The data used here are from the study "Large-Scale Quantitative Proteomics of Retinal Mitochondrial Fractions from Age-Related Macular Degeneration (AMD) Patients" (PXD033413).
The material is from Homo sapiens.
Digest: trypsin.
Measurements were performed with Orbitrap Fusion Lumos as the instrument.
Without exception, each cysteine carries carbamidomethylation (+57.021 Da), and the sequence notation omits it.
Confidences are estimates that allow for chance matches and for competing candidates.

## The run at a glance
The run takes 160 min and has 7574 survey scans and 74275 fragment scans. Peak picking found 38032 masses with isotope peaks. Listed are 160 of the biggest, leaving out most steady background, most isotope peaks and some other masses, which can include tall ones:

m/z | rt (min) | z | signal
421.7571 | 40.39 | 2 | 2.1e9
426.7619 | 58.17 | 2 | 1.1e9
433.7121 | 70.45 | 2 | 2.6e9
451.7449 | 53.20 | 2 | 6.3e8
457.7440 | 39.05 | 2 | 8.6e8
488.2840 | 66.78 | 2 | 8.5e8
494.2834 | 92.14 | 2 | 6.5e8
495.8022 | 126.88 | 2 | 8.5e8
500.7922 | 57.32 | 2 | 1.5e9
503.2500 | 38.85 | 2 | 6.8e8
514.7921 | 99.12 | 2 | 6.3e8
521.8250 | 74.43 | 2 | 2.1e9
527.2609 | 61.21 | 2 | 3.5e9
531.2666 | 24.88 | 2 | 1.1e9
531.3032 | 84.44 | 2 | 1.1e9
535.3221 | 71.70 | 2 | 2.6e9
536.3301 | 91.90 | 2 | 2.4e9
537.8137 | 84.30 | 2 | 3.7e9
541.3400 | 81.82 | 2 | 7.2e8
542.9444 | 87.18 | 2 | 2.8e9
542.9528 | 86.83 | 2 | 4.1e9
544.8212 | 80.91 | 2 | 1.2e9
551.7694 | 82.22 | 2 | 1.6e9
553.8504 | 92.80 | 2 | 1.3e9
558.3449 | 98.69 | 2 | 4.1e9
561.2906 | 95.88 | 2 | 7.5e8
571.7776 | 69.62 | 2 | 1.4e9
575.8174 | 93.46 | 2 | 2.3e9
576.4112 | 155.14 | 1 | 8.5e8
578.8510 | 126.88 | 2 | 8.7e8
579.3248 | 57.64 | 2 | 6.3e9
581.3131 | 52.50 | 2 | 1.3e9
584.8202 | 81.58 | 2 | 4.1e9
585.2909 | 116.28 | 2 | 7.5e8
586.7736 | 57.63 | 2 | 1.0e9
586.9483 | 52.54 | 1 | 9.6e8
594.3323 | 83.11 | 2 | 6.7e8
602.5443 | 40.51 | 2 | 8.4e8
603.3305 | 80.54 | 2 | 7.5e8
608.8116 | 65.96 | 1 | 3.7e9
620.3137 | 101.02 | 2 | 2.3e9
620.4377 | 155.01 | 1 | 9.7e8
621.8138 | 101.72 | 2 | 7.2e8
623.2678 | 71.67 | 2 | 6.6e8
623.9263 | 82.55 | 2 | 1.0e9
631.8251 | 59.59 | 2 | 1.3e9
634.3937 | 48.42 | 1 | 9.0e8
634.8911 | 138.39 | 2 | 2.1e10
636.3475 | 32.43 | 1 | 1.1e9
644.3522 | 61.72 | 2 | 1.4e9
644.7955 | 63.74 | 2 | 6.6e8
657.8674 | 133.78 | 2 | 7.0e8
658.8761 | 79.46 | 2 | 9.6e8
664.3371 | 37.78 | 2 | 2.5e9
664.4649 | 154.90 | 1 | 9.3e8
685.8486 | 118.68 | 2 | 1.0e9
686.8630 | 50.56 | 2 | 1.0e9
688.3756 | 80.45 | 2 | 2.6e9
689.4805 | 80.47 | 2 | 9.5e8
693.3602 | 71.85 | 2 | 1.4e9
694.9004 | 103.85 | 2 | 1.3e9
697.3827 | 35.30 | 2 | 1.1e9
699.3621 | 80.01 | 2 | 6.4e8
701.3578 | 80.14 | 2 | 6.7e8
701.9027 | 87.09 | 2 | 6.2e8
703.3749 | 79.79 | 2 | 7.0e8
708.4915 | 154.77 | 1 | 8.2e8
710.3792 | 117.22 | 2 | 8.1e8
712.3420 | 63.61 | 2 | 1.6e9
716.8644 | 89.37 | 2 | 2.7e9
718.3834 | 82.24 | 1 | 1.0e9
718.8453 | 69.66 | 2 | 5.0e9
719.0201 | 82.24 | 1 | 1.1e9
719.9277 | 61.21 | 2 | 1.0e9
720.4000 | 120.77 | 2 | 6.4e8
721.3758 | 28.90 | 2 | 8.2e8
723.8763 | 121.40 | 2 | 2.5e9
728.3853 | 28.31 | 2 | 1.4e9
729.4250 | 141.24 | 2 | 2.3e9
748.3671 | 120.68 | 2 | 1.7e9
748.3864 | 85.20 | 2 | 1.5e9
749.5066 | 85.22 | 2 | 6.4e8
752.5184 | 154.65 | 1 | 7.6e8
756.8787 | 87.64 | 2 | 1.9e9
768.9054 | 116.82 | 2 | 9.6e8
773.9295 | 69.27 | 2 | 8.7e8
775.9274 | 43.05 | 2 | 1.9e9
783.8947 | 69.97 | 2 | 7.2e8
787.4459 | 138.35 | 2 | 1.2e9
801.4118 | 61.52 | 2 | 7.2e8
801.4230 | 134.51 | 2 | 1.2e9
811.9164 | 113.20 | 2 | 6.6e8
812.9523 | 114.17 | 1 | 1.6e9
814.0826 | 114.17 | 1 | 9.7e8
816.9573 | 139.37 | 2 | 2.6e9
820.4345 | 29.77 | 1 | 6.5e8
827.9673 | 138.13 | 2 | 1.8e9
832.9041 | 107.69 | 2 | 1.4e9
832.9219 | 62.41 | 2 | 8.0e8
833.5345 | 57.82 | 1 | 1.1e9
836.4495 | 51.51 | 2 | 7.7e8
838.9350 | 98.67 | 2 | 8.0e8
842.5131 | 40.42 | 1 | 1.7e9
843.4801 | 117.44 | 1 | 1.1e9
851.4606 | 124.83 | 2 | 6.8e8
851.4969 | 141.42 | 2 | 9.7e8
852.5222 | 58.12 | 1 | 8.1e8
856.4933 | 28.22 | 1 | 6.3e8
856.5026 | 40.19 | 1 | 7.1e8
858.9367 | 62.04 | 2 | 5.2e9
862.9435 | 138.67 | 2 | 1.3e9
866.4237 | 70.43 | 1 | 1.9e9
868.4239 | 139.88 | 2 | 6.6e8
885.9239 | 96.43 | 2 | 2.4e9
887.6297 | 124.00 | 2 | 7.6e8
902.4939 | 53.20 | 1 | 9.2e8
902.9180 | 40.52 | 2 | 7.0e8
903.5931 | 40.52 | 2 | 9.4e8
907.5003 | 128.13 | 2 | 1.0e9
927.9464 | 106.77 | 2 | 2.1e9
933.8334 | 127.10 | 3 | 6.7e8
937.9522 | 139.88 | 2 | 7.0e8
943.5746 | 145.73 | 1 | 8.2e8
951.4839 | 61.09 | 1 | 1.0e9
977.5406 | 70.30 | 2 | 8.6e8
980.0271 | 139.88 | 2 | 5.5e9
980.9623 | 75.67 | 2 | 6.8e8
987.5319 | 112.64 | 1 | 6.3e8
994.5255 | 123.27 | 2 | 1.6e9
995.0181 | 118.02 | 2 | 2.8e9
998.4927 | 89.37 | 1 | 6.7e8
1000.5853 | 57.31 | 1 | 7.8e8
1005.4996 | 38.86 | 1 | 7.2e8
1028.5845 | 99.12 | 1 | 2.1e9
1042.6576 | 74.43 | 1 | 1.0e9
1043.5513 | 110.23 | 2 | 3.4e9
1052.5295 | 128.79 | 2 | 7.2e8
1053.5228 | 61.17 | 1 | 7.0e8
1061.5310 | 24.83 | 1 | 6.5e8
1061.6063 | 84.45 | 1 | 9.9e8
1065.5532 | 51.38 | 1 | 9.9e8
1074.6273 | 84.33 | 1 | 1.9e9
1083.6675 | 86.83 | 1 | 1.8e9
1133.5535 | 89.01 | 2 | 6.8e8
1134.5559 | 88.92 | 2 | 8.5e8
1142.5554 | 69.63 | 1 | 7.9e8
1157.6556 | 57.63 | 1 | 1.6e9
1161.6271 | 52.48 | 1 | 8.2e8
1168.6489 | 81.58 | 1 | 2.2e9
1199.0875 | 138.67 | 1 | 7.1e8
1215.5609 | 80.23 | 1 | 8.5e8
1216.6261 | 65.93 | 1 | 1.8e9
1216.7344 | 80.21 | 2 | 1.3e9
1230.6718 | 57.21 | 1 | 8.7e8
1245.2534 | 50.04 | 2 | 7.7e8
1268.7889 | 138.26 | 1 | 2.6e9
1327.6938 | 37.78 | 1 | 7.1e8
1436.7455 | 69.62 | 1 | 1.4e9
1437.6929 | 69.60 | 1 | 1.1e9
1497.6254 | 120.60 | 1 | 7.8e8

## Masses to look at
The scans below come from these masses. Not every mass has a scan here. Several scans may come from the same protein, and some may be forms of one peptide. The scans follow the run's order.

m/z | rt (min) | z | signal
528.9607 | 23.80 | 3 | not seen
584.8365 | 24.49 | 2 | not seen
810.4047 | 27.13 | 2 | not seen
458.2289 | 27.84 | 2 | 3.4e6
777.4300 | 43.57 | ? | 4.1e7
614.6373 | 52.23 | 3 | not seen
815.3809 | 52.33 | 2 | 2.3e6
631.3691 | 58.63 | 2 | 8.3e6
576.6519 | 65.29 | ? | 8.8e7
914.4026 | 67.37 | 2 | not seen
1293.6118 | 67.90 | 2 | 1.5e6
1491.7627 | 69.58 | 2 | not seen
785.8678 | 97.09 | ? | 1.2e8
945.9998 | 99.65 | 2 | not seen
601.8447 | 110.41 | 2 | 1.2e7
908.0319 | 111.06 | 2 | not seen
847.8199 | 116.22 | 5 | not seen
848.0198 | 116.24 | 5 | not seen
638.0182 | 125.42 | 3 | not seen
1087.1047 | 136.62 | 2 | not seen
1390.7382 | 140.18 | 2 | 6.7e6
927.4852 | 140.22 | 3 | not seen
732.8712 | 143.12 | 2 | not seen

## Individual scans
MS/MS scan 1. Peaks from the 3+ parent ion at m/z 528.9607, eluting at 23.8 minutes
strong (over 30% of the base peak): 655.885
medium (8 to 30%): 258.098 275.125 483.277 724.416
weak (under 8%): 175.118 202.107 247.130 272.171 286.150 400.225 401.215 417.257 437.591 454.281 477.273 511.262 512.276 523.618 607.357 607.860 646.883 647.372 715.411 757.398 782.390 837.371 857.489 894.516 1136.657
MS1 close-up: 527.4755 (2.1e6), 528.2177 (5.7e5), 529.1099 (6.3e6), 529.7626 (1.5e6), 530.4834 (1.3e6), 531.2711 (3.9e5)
Matches:
* HHPSIRPTLEGGKR: 90%
From: Electron transfer flavoprotein-ubiquinone oxidoreductase, mitochondrial (ETFDH, Q16134)
Peak annotations: 655.885: y12²⁺ | 275.125: b2 | 483.277: y13³⁺ | 724.416: y13²⁺ | 247.130: a2 | 175.118: y1 | 647.372: y12-NH3²⁺ | 646.883: y12-H2O²⁺ | 857.489: y8 | 437.591: y12³⁺ | 417.257: y4 | 607.860: y11²⁺ M+1 | 454.281: internal PSIR | 400.225: y4-NH3 | 607.357: y11²⁺ | 715.411: y13-H2O²⁺

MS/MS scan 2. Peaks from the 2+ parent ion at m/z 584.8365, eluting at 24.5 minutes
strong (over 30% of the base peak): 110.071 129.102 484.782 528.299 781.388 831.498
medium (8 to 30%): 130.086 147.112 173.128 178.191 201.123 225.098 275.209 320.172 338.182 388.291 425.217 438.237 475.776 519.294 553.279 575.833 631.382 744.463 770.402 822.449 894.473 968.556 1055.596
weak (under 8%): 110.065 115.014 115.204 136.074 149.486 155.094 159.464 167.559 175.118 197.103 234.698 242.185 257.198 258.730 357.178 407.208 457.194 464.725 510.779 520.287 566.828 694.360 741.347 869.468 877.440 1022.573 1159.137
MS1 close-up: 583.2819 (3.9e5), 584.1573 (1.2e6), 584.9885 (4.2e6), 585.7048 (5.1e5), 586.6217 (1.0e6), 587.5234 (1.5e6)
Matches:
* ISHSLNELKK: 99%
From: Alpha-catulin (CTNNAL1, Q9UBT7)
Peak annotations: 484.782: y8²⁺ | 831.498: y7 | 528.299: y9²⁺ | 129.102: y1-H2O | 110.071: imm. H | 781.388: b7 | 147.112: y1 | 275.209: y2 | 575.833: precursor-H2O²⁺ | 968.556: y8 | 338.182: b3 | 225.098: internal SH | 475.776: y8-H2O²⁺ | 519.294: y9-H2O²⁺ | 320.172: b3-H2O | 894.473: b8 | 130.086: y1-NH3 | 744.463: y6 | 388.291: y3 | 631.382: y5 | 173.128: a2 | 1055.596: y9 | 425.217: b4 | 201.123: b2 | 357.178: internal LNE | 1022.573: b9 | 197.103: internal SH-CO | 242.185: internal LK | 520.287: b5-H2O | 877.440: b8-NH3 | 257.198: y2-H2O | 407.208: b4-H2O

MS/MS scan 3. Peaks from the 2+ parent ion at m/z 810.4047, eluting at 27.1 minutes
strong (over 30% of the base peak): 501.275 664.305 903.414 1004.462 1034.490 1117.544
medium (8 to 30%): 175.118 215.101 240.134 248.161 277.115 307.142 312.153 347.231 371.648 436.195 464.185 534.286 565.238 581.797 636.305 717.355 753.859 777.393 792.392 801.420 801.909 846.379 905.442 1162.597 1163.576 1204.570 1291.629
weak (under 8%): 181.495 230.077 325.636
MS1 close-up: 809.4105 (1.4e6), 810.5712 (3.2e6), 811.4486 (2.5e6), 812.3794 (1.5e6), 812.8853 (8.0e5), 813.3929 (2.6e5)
Matches:
* LSEQKEQLVETCR: 99%
From: Alpha-catulin (CTNNAL1, Q9UBT7)
Peak annotations: 1034.490: y8 | 664.305: y5 | 905.442: y7 | 565.238: y4 | 753.859: y12²⁺ | 777.393: y6 | 1162.597: y9 | 175.118: y1 | 581.797: y9²⁺ | 436.195: y3 | 312.153: b3-H2O
Looks chimeric with: VDNSSLTGESEPQTR (2+), giving 215.101: b2 | 501.275: y4 | 903.414: y8 | 1004.462: y9 | 1117.544: y10 | 1204.570: y11

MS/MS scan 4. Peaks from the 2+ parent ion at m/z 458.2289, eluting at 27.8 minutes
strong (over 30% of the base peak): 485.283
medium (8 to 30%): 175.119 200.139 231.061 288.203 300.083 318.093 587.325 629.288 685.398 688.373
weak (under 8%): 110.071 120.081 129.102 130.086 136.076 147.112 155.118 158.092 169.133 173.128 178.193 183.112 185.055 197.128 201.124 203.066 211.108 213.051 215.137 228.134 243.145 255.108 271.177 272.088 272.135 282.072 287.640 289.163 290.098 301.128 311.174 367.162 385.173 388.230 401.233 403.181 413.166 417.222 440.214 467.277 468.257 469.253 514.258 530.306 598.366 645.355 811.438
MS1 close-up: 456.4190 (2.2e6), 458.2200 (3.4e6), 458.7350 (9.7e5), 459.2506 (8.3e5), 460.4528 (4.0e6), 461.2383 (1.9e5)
Matches:
* DDSIPVNR: 99%
From: Electron transfer flavoprotein-ubiquinone oxidoreductase, mitochondrial (ETFDH, Q16134)
Peak annotations: 485.283: y4 | 300.083: b3-H2O | 231.061: b2 | 318.093: b3 | 685.398: y6 | 175.119: y1 | 243.145: y4²⁺ | 203.066: a2 | 468.257: y4-NH3 | 290.098: a3 | 598.366: y5 | 173.128: internal SI-CO | 272.135: y2-NH3 | 183.112: internal SI-H2O | 388.230: y3 | 311.174: internal PVN | 413.166: b4-H2O | 289.163: y2 | 197.128: internal PV | 169.133: internal PV-CO | 201.124: internal SI | 213.051: b2-H2O | 158.092: y1-NH3

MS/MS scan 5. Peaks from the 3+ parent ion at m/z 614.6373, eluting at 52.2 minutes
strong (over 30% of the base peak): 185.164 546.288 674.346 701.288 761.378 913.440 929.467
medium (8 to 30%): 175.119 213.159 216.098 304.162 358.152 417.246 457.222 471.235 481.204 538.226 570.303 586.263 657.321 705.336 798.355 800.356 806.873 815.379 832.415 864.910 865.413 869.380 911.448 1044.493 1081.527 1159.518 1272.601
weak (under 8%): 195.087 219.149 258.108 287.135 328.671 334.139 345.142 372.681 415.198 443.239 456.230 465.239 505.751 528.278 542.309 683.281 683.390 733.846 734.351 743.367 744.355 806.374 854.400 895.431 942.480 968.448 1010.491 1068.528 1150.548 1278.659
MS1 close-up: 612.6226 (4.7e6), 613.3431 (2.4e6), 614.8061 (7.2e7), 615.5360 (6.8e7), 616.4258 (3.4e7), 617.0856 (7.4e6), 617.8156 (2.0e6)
Matches:
* IVYGHLDDPASQEIER: 99%
From: Aconitate hydratase, mitochondrial (ACO2, Q99798)
Peak annotations: 761.378: y6 | 913.440: b8 | 185.164: a2 | 929.467: y8 | 546.288: y4 | 674.346: y5 | 417.246: y3 | 358.152: internal YGH | 815.379: y14²⁺ | 1159.518: y10 | 213.159: b2 | 832.415: y7 | 175.119: y1 | 1272.601: y11 | 1081.527: b10 | 705.336: y12²⁺ | 657.321: y5-NH3 | 304.162: y2 | 457.222: b8²⁺ | 865.413: y15²⁺ M+1 | 1044.493: y9 | 471.235: internal YGHL | 481.204: internal HLDD | 570.303: b5 | 806.873: y14-H2O²⁺ M+1 | 216.098: internal SQ | 864.910: y15²⁺ | 806.374: y14-H2O²⁺ | 465.239: y8²⁺ | 895.431: b8-H2O | 744.355: y6-NH3 | 328.671: y5-H2O²⁺ | 258.108: internal QE | 743.367: y6-H2O | 505.751: b9²⁺ | 456.230: y8-H2O²⁺ | 528.278: y4-H2O | 1150.548: b11-H2O | 1010.491: b9 | 542.309: a5 | 734.351: y13²⁺ M+1 | 195.087: internal GH | 345.142: internal SQE | 733.846: y13²⁺ | 287.135: y2-NH3 | 372.681: y6-NH3²⁺ | 683.390: b6

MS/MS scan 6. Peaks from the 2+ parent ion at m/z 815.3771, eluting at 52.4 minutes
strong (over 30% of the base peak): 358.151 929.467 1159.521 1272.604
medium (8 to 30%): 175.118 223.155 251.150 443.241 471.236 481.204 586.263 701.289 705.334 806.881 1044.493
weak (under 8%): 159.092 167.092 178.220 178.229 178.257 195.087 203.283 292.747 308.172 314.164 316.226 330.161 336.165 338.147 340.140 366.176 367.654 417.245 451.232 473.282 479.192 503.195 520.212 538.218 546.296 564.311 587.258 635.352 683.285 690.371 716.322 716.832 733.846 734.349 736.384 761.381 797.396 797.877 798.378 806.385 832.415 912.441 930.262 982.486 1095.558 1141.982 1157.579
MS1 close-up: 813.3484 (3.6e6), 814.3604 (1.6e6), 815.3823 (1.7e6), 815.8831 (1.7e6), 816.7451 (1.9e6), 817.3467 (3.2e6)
Relative to scan 5, this peptide measures about 212.15 Da lighter. Recurring here: scan 5's y6, y7, y8, y9, y10, y11, y12²⁺ and y13²⁺. Shifted by that mass: scan 5's b5 to 358.151 (b3 here), b6 to 471.236 (b4 here), b8 to 701.289 (b6 here).
Matches:
* YGHLDDPASQEIER: 99%
From: Aconitate hydratase, mitochondrial (ACO2, Q99798)
Peak annotations: 929.467: y8 | 358.151: b3 | 1159.521: y10 | 1272.604: y11 | 701.289: b6 | 1044.493: y9 | 705.334: y12²⁺ | 175.118: y1 | 471.236: b4 | 481.204: internal HLDD | 251.150: internal HL | 586.263: b5 | 443.241: a4 | 223.155: internal HL-CO | 195.087: internal GH | 340.140: b3-H2O | 734.349: y13²⁺ M+1 | 761.381: y6 | 733.846: y13²⁺ | 832.415: y7 | 417.245: y3 | 912.441: y8-NH3 | 366.176: internal HLD | 167.092: internal GH-CO | 308.172: internal GHL

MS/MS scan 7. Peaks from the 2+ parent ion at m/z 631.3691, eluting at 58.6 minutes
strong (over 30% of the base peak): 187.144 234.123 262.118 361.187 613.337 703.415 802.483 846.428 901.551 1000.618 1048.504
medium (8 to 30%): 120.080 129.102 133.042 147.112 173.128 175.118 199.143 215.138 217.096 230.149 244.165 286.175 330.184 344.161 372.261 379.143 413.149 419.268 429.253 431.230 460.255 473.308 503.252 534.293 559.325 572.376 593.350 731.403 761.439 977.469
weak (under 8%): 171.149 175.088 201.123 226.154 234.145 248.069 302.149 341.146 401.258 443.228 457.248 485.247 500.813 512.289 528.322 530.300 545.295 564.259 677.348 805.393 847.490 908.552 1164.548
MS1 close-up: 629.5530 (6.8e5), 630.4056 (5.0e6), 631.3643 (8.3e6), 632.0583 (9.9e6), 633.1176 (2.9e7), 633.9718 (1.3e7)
Matches:
* NFVVVMVTKPK: 99%
From: UV excision repair protein RAD23 homolog B (RAD23B, P54727)
Peak annotations: 234.123: a2 | 901.551: y8 | 361.187: b3 | 262.118: b2 | 802.483: y7 | 1000.618: y9 | 703.415: y6 | 244.165: y2 | 460.255: b4 | 230.149: internal TK | 129.102: y1-H2O | 120.080: imm. F | 572.376: y5 | 330.184: internal VVM | 473.308: y4 | 429.253: internal VVVM | 559.325: b5 | 372.261: y3 | 173.128: internal VT-CO | 199.143: internal VV | 147.112: y1 | 344.161: b3-NH3 | 431.230: internal VMVT | 201.123: internal VT | 443.228: b4-NH3 | 171.149: internal VV-CO | 500.813: y9²⁺ | 226.154: y2-H2O

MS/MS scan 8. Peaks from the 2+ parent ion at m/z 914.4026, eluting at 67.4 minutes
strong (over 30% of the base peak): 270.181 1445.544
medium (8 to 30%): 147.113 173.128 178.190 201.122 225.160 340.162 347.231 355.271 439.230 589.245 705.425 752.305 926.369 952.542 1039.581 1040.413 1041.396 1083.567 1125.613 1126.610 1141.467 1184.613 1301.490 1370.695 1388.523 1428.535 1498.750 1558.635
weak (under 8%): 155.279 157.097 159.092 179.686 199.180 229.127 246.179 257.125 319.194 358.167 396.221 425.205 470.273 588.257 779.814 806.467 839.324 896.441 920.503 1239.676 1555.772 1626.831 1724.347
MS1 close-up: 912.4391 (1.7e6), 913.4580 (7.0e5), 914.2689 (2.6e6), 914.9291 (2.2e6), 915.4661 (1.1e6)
Matches:
* VGLIGSCTNSSYED[-18.0106]MGR: 75%
* VGLIGSCTNSSYE[-18.0106]DMGR: 10%
Too few site-determining ions to place the modification firmly.
From: Aconitate hydratase, mitochondrial (ACO2, Q99798)
Peak annotations for the first candidate: 1445.544: y13 | 270.181: b3 | 1141.467: y10 | 1388.523: y12 | 1301.490: y11 | 1040.413: y9 | 1558.635: y14 | 926.369: y8 | 589.245: y5 | 752.305: y6 | 779.814: y14²⁺ | 157.097: b2

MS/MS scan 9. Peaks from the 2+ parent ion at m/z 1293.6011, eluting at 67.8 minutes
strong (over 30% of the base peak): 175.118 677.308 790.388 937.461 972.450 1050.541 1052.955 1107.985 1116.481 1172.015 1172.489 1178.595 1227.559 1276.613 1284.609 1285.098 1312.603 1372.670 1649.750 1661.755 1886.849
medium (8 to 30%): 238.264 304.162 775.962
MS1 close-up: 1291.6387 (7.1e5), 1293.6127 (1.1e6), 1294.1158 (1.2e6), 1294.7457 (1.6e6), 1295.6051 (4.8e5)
Matches:
* LLQQCGPQCEGHQLFLCNVER: 99%
From: GPI-N-acetylgalactosamine transferase PGAP4 (PGAP4, Q9BRR3)
Peak annotations: 1172.015: y19-NH3²⁺ | 1285.098: precursor-NH3²⁺ | 937.461: y7 | 790.388: y6 | 1050.541: y8 | 1107.985: y18-NH3²⁺ | 1372.670: y11 | 1178.595: y9 | 972.450: y16²⁺ | 175.118: y1 | 1886.849: y15 | 1661.755: y13 | 677.308: y5 | 1649.750: b14 | 1284.609: precursor-H2O²⁺ | 1116.481: y18²⁺ | 304.162: y2

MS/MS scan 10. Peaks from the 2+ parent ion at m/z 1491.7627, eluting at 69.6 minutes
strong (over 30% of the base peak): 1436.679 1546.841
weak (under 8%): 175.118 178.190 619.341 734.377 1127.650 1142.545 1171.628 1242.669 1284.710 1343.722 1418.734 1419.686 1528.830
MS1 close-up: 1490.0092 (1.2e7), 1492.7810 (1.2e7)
Matches:
* [+42.0106]-MGNTVHRTLPESAFADTLTPARLSQAR: 60%
From: Isoform 2 of E3 ubiquitin-protein ligase NEURL1B (NEURL1B, A8MQ27-2), if the peptide is right
Peak annotations: 1436.679: b13 | 1546.841: y14 | 1528.830: y14-H2O | 175.118: y1 | 1419.686: b13-NH3

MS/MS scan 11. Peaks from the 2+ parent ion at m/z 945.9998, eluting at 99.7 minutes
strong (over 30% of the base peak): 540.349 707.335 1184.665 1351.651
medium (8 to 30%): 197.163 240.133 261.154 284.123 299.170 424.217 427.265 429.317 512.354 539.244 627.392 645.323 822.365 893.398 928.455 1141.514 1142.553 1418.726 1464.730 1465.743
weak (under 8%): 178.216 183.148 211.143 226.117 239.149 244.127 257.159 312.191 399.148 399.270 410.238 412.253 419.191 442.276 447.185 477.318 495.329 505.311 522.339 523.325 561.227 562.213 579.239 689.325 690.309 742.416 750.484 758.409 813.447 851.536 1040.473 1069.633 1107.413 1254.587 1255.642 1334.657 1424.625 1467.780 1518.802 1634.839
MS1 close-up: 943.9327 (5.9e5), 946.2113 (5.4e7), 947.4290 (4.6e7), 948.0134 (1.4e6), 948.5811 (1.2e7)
Matches:
* KQGLLPLTFADPADYNK: 99%
From: Aconitate hydratase, mitochondrial (ACO2, Q99798)
Peak annotations: 707.335: y6 | 1351.651: y12 | 540.349: b5 | 1184.665: b11 | 299.170: internal QGL | 512.354: a5 | 645.323: internal PLTFAD | 284.123: internal ADP | 261.154: y2 | 424.217: y3 | 427.265: b4 | 1141.514: y10 | 893.398: y8 | 822.365: y7 | 539.244: y4 | 1465.743: y13 M+1 | 1464.730: y13 | 240.133: b2-NH3 | 183.148: internal LP-CO | 690.309: y6-NH3 | 1040.473: y9 | 257.159: b2 | 1634.839: y15 | 412.253: internal QGLL | 211.143: internal LP | 410.238: b4-NH3 | 399.270: a4 | 561.227: internal PADYN | 523.325: b5-NH3 | 239.149: b2-H2O | 447.185: internal PADY | 750.484: b7 | 1467.780: b14 | 312.191: internal PLT | 522.339: b5-H2O | 689.325: y6-H2O | 851.536: b8 | 399.148: internal DPAD | 1069.633: b10 | 1254.587: y11 | 244.127: y2-NH3

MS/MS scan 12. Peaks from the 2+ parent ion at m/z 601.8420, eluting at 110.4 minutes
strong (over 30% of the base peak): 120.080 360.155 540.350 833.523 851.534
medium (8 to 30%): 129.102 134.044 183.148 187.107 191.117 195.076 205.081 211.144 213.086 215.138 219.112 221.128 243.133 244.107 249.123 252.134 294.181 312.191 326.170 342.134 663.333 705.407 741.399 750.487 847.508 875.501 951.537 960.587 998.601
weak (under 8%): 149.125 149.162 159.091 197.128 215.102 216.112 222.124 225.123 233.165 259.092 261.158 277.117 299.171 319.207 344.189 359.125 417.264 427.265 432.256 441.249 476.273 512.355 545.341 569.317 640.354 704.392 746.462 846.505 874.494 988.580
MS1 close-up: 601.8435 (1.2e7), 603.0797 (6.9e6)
Compared with scan 11, this peptide measures about 688.32 Da lighter. The peaks in common include scan 11's b4, b5, b7 and b8. Moved by the same mass: that scan's y7 to 134.044 (y1 here), y8 to 205.081 (y2 here), y12 to 663.333 (y6 here).
Matches:
* KQGLLPLTFAD: 99%
From: Aconitate hydratase, mitochondrial (ACO2, Q99798)
Peak annotations: 120.080: imm. F | 540.350: b5 | 851.534: b8 | 833.523: b8-H2O | 205.081: y2 | 294.181: internal PLT-H2O | 750.487: b7 | 998.601: b9 | 134.044: y1 | 663.333: y6 | 312.191: internal PLT | 427.265: b4 | 299.171: internal QGL | 417.264: b8-H2O²⁺ | 319.207: b6²⁺ | 512.355: a5

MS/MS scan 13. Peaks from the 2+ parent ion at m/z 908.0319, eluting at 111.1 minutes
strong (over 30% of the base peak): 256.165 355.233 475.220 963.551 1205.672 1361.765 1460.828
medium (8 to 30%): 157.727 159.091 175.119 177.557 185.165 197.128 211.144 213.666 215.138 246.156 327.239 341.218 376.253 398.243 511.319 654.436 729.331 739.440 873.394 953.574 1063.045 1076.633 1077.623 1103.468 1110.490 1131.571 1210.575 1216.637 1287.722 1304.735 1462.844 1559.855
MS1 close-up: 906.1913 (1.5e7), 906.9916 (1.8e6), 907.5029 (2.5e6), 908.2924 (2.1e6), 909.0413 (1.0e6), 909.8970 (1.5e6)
Matches:
* AAIVVGVELPVYDITKK: 99%
From: Brain mitochondrial carrier protein 1 (SLC25A14, O95258) (or a close relative)
Peak annotations: 256.165: b3 | 963.551: y8 | 1361.765: y12 | 355.233: b4 | 1205.672: y10 | 1460.828: y13 | 475.220: internal PVYD | 1076.633: y9 | 327.239: a4 | 1304.735: y11 | 211.144: internal LP | 215.138: internal IT | 376.253: y3 | 1287.722: y11-NH3 | 511.319: b6 | 739.440: b8 | 197.128: internal PV

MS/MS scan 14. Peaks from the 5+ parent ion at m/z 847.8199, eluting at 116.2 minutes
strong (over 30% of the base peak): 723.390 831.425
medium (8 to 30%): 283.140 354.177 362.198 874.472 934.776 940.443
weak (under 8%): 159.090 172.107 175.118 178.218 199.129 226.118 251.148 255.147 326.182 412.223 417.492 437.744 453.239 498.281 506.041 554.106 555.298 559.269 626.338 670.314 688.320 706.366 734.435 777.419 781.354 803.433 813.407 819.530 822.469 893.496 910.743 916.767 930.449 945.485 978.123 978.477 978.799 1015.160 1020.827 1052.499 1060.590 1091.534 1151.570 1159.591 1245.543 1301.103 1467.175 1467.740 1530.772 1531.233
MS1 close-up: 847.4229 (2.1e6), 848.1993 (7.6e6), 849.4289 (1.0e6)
Matches:
* ETKAEEELDAEVLEVFHPTHEWQALQPGQAVPAGSHVR: 90%
From: Nucleotide exchange factor SIL1 (SIL1, Q9H173)
Peak annotations: 723.390: y7 | 283.140: internal QPG | 362.198: y7²⁺ | 354.177: internal PGQA | 940.443: b24³⁺ | 626.338: y6 | 1020.827: b26³⁺ | 555.298: y5 | 916.767: b23³⁺ | 822.469: y8 | 893.496: y9 | 930.449: b8 | 1245.543: b11 | 670.314: b6-H2O | 175.118: y1 | 559.269: b5 | 706.366: y7-NH3 | 978.123: b25³⁺ | 688.320: b6 | 412.223: b4-H2O | 226.118: internal QP | 498.281: y4 | 159.090: imm. W

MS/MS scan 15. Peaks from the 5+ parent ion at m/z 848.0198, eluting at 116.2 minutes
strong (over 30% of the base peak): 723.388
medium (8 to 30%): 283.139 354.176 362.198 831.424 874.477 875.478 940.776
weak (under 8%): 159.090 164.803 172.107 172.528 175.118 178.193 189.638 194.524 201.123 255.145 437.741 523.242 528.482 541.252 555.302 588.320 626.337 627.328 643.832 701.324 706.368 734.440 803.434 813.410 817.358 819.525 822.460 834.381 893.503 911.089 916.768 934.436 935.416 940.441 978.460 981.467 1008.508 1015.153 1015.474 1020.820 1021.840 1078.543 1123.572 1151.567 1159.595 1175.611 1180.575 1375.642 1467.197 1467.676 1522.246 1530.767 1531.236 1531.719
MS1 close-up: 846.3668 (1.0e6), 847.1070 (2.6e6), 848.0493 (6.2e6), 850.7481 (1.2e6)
Matches:
* ETKAEEELDAEVLEVFHPTHEWQALQPGQAVPAGSHVR picked at isotope +1: 85%
From: Nucleotide exchange factor SIL1 (SIL1, Q9H173)
Peak annotations: 723.388: y7 | 283.139: internal QPG | 362.198: y7²⁺ | 940.776: b24³⁺ M+1 | 875.478: y9-H2O | 354.176: internal PGQA | 626.337: y6 | 1175.611: y12 | 822.460: y8 | 555.302: y5 | 893.503: y9 | 940.441: b24³⁺ | 706.368: y7-NH3 | 1020.820: b26³⁺ | 1522.246: b26-NH3²⁺ | 175.118: y1 | 817.358: b7 | 916.768: b23³⁺ | 643.832: y13-NH3²⁺ | 588.320: y12²⁺ | 523.242: b9²⁺ | 541.252: b5-H2O | 159.090: imm. W

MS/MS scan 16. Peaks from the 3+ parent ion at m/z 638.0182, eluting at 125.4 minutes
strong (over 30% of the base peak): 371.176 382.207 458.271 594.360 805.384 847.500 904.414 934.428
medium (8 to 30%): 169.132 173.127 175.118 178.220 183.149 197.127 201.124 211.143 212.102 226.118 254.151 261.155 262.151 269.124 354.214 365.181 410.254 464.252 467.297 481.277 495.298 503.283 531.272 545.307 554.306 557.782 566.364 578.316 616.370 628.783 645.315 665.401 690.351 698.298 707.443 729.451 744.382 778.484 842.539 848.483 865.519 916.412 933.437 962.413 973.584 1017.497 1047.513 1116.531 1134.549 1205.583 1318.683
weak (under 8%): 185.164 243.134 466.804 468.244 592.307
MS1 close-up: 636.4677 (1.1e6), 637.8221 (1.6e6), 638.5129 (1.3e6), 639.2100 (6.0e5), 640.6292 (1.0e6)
Matches:
* [-17.0265]-QLKDDDKLMLLLEINK: 90%
From: Alpha-catulin (CTNNAL1, Q9UBT7)
Peak annotations: 261.155: y2 | 729.451: y6 | 616.370: y5 | 842.539: y7 | 698.298: b6 | 665.401: y11²⁺ | 973.584: y8 | 503.283: y4 | 197.127: a2 | 592.307: b10²⁺ | 468.244: b4

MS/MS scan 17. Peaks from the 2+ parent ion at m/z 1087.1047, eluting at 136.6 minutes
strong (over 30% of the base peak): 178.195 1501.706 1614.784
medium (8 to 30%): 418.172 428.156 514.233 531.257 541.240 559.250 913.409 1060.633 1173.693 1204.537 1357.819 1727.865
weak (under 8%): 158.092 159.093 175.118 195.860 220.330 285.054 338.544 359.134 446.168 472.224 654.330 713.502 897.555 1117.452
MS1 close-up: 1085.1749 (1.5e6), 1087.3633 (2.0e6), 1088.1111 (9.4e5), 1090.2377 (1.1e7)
Matches:
* ICKEEGVLALYSGIAPALLR: 90%
From: Brain mitochondrial carrier protein 1 (SLC25A14, O95258)
Peak annotations: 531.257: b4 | 514.233: b4-NH3 | 1060.633: y10 | 1357.819: y13 | 1173.693: y11 | 897.555: y9 | 175.118: y1 | 158.092: y1-NH3

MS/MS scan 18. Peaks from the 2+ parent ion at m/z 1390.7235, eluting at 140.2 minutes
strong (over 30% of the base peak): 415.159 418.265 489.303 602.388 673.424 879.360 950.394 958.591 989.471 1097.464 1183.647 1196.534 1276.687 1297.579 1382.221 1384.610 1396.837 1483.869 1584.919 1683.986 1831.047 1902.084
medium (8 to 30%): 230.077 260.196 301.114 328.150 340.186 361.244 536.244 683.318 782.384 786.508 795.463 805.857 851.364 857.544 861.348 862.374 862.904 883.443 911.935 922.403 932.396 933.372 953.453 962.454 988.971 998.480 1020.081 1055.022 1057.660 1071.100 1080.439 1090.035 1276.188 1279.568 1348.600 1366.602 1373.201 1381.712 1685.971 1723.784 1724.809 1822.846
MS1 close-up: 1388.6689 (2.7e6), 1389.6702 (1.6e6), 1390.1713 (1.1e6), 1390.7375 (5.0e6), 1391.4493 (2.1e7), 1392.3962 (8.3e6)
Matches:
* NDANPETHAFVTSPEIVTALAIAGTLK: 99%
From: Aconitate hydratase, mitochondrial (ACO2, Q99798)
Peak annotations: 950.394: b9 | 1196.534: b11 | 1584.919: y16 | 1396.837: y14 | 1097.464: b10 | 489.303: y5 | 1382.221: precursor-NH3²⁺ | 1831.047: y18 | 1483.869: y15 | 879.360: b8 | 1683.986: y17 | 418.265: y4 | 673.424: y7 | 1902.084: y19 | 1183.647: y23²⁺ | 602.388: y6 | 1384.610: b13 | 415.159: b4 | 958.591: y10 | 1297.579: b12 | 989.471: b19-H2O²⁺ M+1 | 1276.687: y25²⁺ M+1 | 1366.602: b13-H2O | 1279.568: b12-H2O | 786.508: y8 | 861.348: b8-H2O | 988.971: b19-H2O²⁺ | 1381.712: precursor-H2O²⁺ | 1057.660: y11 | 911.935: b17²⁺ | 922.403: a9 | 536.244: internal PETHA | 953.453: b18-H2O²⁺ | 1723.784: b16 | 301.114: b3 | 851.364: a8 | 683.318: internal PETHAF | 361.244: y3 | 1020.081: y20²⁺ | 1276.188: y25²⁺ | 1822.846: b17 | 933.372: b9-NH3 | 857.544: y9 | 260.196: y2 | 328.150: internal PET | 805.857: b15²⁺ | 340.186: internal PEI | 230.077: b2 | 1080.439: b10-NH3 | 962.454: b18²⁺ | 1090.035: b21²⁺

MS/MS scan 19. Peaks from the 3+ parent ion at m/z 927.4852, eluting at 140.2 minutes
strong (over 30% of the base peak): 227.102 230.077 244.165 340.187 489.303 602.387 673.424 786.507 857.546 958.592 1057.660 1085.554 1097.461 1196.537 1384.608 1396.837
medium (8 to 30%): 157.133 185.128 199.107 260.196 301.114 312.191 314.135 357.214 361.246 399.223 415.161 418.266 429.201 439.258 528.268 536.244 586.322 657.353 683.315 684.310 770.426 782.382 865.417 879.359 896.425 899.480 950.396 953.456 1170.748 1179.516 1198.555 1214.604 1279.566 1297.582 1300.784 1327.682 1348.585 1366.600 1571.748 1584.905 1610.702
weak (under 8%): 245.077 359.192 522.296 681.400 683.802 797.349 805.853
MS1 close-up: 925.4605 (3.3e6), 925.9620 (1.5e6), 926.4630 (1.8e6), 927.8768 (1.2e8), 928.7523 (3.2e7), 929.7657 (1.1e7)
The same neutral mass as scan 18, at another charge and at about the same time. Shared peaks include scan 18's y6, y7, y8, y9, y10, y11, y14 and y16.
Matches:
* NDANPETHAFVTSPEIVTALAIAGTLK: 99%
From: Aconitate hydratase, mitochondrial (ACO2, Q99798)
Peak annotations: 958.592: y10 | 227.102: internal PE | 1196.537: b11 | 1057.660: y11 | 673.424: y7 | 786.507: y8 | 1097.461: b10 | 857.546: y9 | 340.187: internal PEI | 230.077: b2 | 1396.837: y14 | 489.303: y5 | 1384.608: b13 | 602.387: y6 | 1366.600: b13-H2O | 418.266: y4 | 301.114: b3 | 950.396: b9 | 415.161: b4 | 1297.582: b12 | 1170.748: y12 | 314.135: internal SPE | 199.107: internal PE-CO | 1279.566: b12-H2O | 879.359: b8 | 1610.702: b15 | 683.315: internal PETHAF | 684.310: b13-H2O²⁺ M+1 | 361.246: y3 | 536.244: internal PETHA | 1584.905: y16 | 260.196: y2 | 1179.516: b11-NH3 | 953.456: b18-H2O²⁺ | 357.214: internal TALA | 797.349: b15-NH3²⁺ | 683.802: b13-H2O²⁺ | 805.853: b15²⁺
Looks chimeric with: ALVDELEWEIAQVDPK (2+), giving 185.128: b2 | 244.165: y2 | 359.192: y3 | 399.223: b4 | 528.268: b5 | 586.322: y5 | 657.353: y6 | 899.480: y8 | 1085.554: y9 | 1214.604: y10 | 1327.682: y11 | 1571.748: y13

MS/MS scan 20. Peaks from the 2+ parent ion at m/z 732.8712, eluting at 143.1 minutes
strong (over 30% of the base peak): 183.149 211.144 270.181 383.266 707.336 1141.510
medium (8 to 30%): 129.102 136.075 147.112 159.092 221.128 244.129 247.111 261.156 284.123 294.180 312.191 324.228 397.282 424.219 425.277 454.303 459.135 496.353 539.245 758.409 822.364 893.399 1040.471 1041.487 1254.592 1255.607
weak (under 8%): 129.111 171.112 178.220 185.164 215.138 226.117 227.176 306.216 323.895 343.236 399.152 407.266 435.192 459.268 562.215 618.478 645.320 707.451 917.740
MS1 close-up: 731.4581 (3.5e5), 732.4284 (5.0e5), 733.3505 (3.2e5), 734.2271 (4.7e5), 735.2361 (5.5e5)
Against scan 11, this peptide measures about 426.26 Da lighter. Shared peaks include scan 11's y3, y4, y6, y7, y8, y9, y10 and y11. Moved by the same mass: that scan's b7 to 324.228 (b3 here), b8 to 425.277 (b4 here), b11 to 758.409 (b7 here).
Matches:
* LPLTFADPADYNK: 99%
From: Aconitate hydratase, mitochondrial (ACO2, Q99798)
Peak annotations: 707.336: y6 | 183.149: a2 | 211.144: b2 | 1141.510: y10 | 1040.471: y9 | 822.364: y7 | 136.075: imm. Y | 424.219: y3 | 893.399: y8 | 129.102: y1-H2O | 261.156: y2 | 539.245: y4 | 758.409: b7 | 312.191: internal PLT | 1254.592: y11 | 294.180: internal PLT-H2O | 284.123: internal ADP | 425.277: b4 | 324.228: b3 | 397.282: a4 | 244.129: y2-NH3 | 147.112: y1 | 645.320: internal PLTFAD | 399.152: internal DPAD | 407.266: b4-H2O | 306.216: b3-H2O | 215.138: internal LT

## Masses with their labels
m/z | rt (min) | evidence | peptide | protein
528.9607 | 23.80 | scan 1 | HHPSIRPTLEGGKR | ETFDH
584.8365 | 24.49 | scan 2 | ISHSLNELKK | CTNNAL1
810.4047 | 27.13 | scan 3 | LSEQKEQLVETCR | CTNNAL1
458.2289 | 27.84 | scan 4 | DDSIPVNR | ETFDH
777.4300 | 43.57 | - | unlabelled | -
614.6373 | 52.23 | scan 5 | IVYGHLDDPASQEIER | ACO2
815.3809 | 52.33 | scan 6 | YGHLDDPASQEIER | ACO2
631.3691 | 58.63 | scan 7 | NFVVVMVTKPK | RAD23B
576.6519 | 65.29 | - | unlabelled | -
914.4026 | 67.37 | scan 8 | VGLIGSCTNSSYED[-18.0106]MGR (site uncertain) | ACO2
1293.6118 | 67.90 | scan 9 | LLQQCGPQCEGHQLFLCNVER | PGAP4
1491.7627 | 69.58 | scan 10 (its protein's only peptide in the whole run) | [+42.0106]-MGNTVHRTLPESAFADTLTPARLSQAR (uncertain) | NEURL1B, if the peptide is right (rests on one peptide)
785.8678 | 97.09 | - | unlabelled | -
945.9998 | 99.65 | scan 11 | KQGLLPLTFADPADYNK | ACO2
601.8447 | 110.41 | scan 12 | KQGLLPLTFAD | ACO2
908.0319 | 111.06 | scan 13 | AAIVVGVELPVYDITKK | SLC25A14 (or a close relative)
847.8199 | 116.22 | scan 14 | ETKAEEELDAEVLEVFHPTHEWQALQPGQAVPAGSHVR | SIL1
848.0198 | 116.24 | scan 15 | ETKAEEELDAEVLEVFHPTHEWQALQPGQAVPAGSHVR picked at isotope +1 | SIL1
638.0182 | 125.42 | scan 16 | [-17.0265]-QLKDDDKLMLLLEINK | CTNNAL1
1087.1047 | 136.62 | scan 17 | ICKEEGVLALYSGIAPALLR | SLC25A14
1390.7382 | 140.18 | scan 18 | NDANPETHAFVTSPEIVTALAIAGTLK | ACO2
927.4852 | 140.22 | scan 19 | NDANPETHAFVTSPEIVTALAIAGTLK | ACO2
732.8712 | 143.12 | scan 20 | LPLTFADPADYNK | ACO2

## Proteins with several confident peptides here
- Scans 1 and 4: 2 peptides of Electron transfer flavoprotein-ubiquinone oxidoreductase, mitochondrial (ETFDH, Q16134). These scans cover residues 345-358 and 541-548 of its 617 residues.
- Scans 2, 3 and 16: 3 peptides of Alpha-catulin (CTNNAL1, Q9UBT7). These scans cover residues 386-395, 440-452 and 647-662 of its 734 residues.
- Scans 5, 6, 8, 11, 12, 18, 19 and 20: 7 peptides of Aconitate hydratase, mitochondrial (ACO2, Q99798). These scans cover residues 69-84, 379-395, 480-506 and 701-717 of its 780 residues.
- Scans 13 and 17: 2 peptides of Brain mitochondrial carrier protein 1 (SLC25A14, O95258). These scans cover residues 94-113 and 207-223 of its 325 residues. 1 of the peptides could also come from a close relative.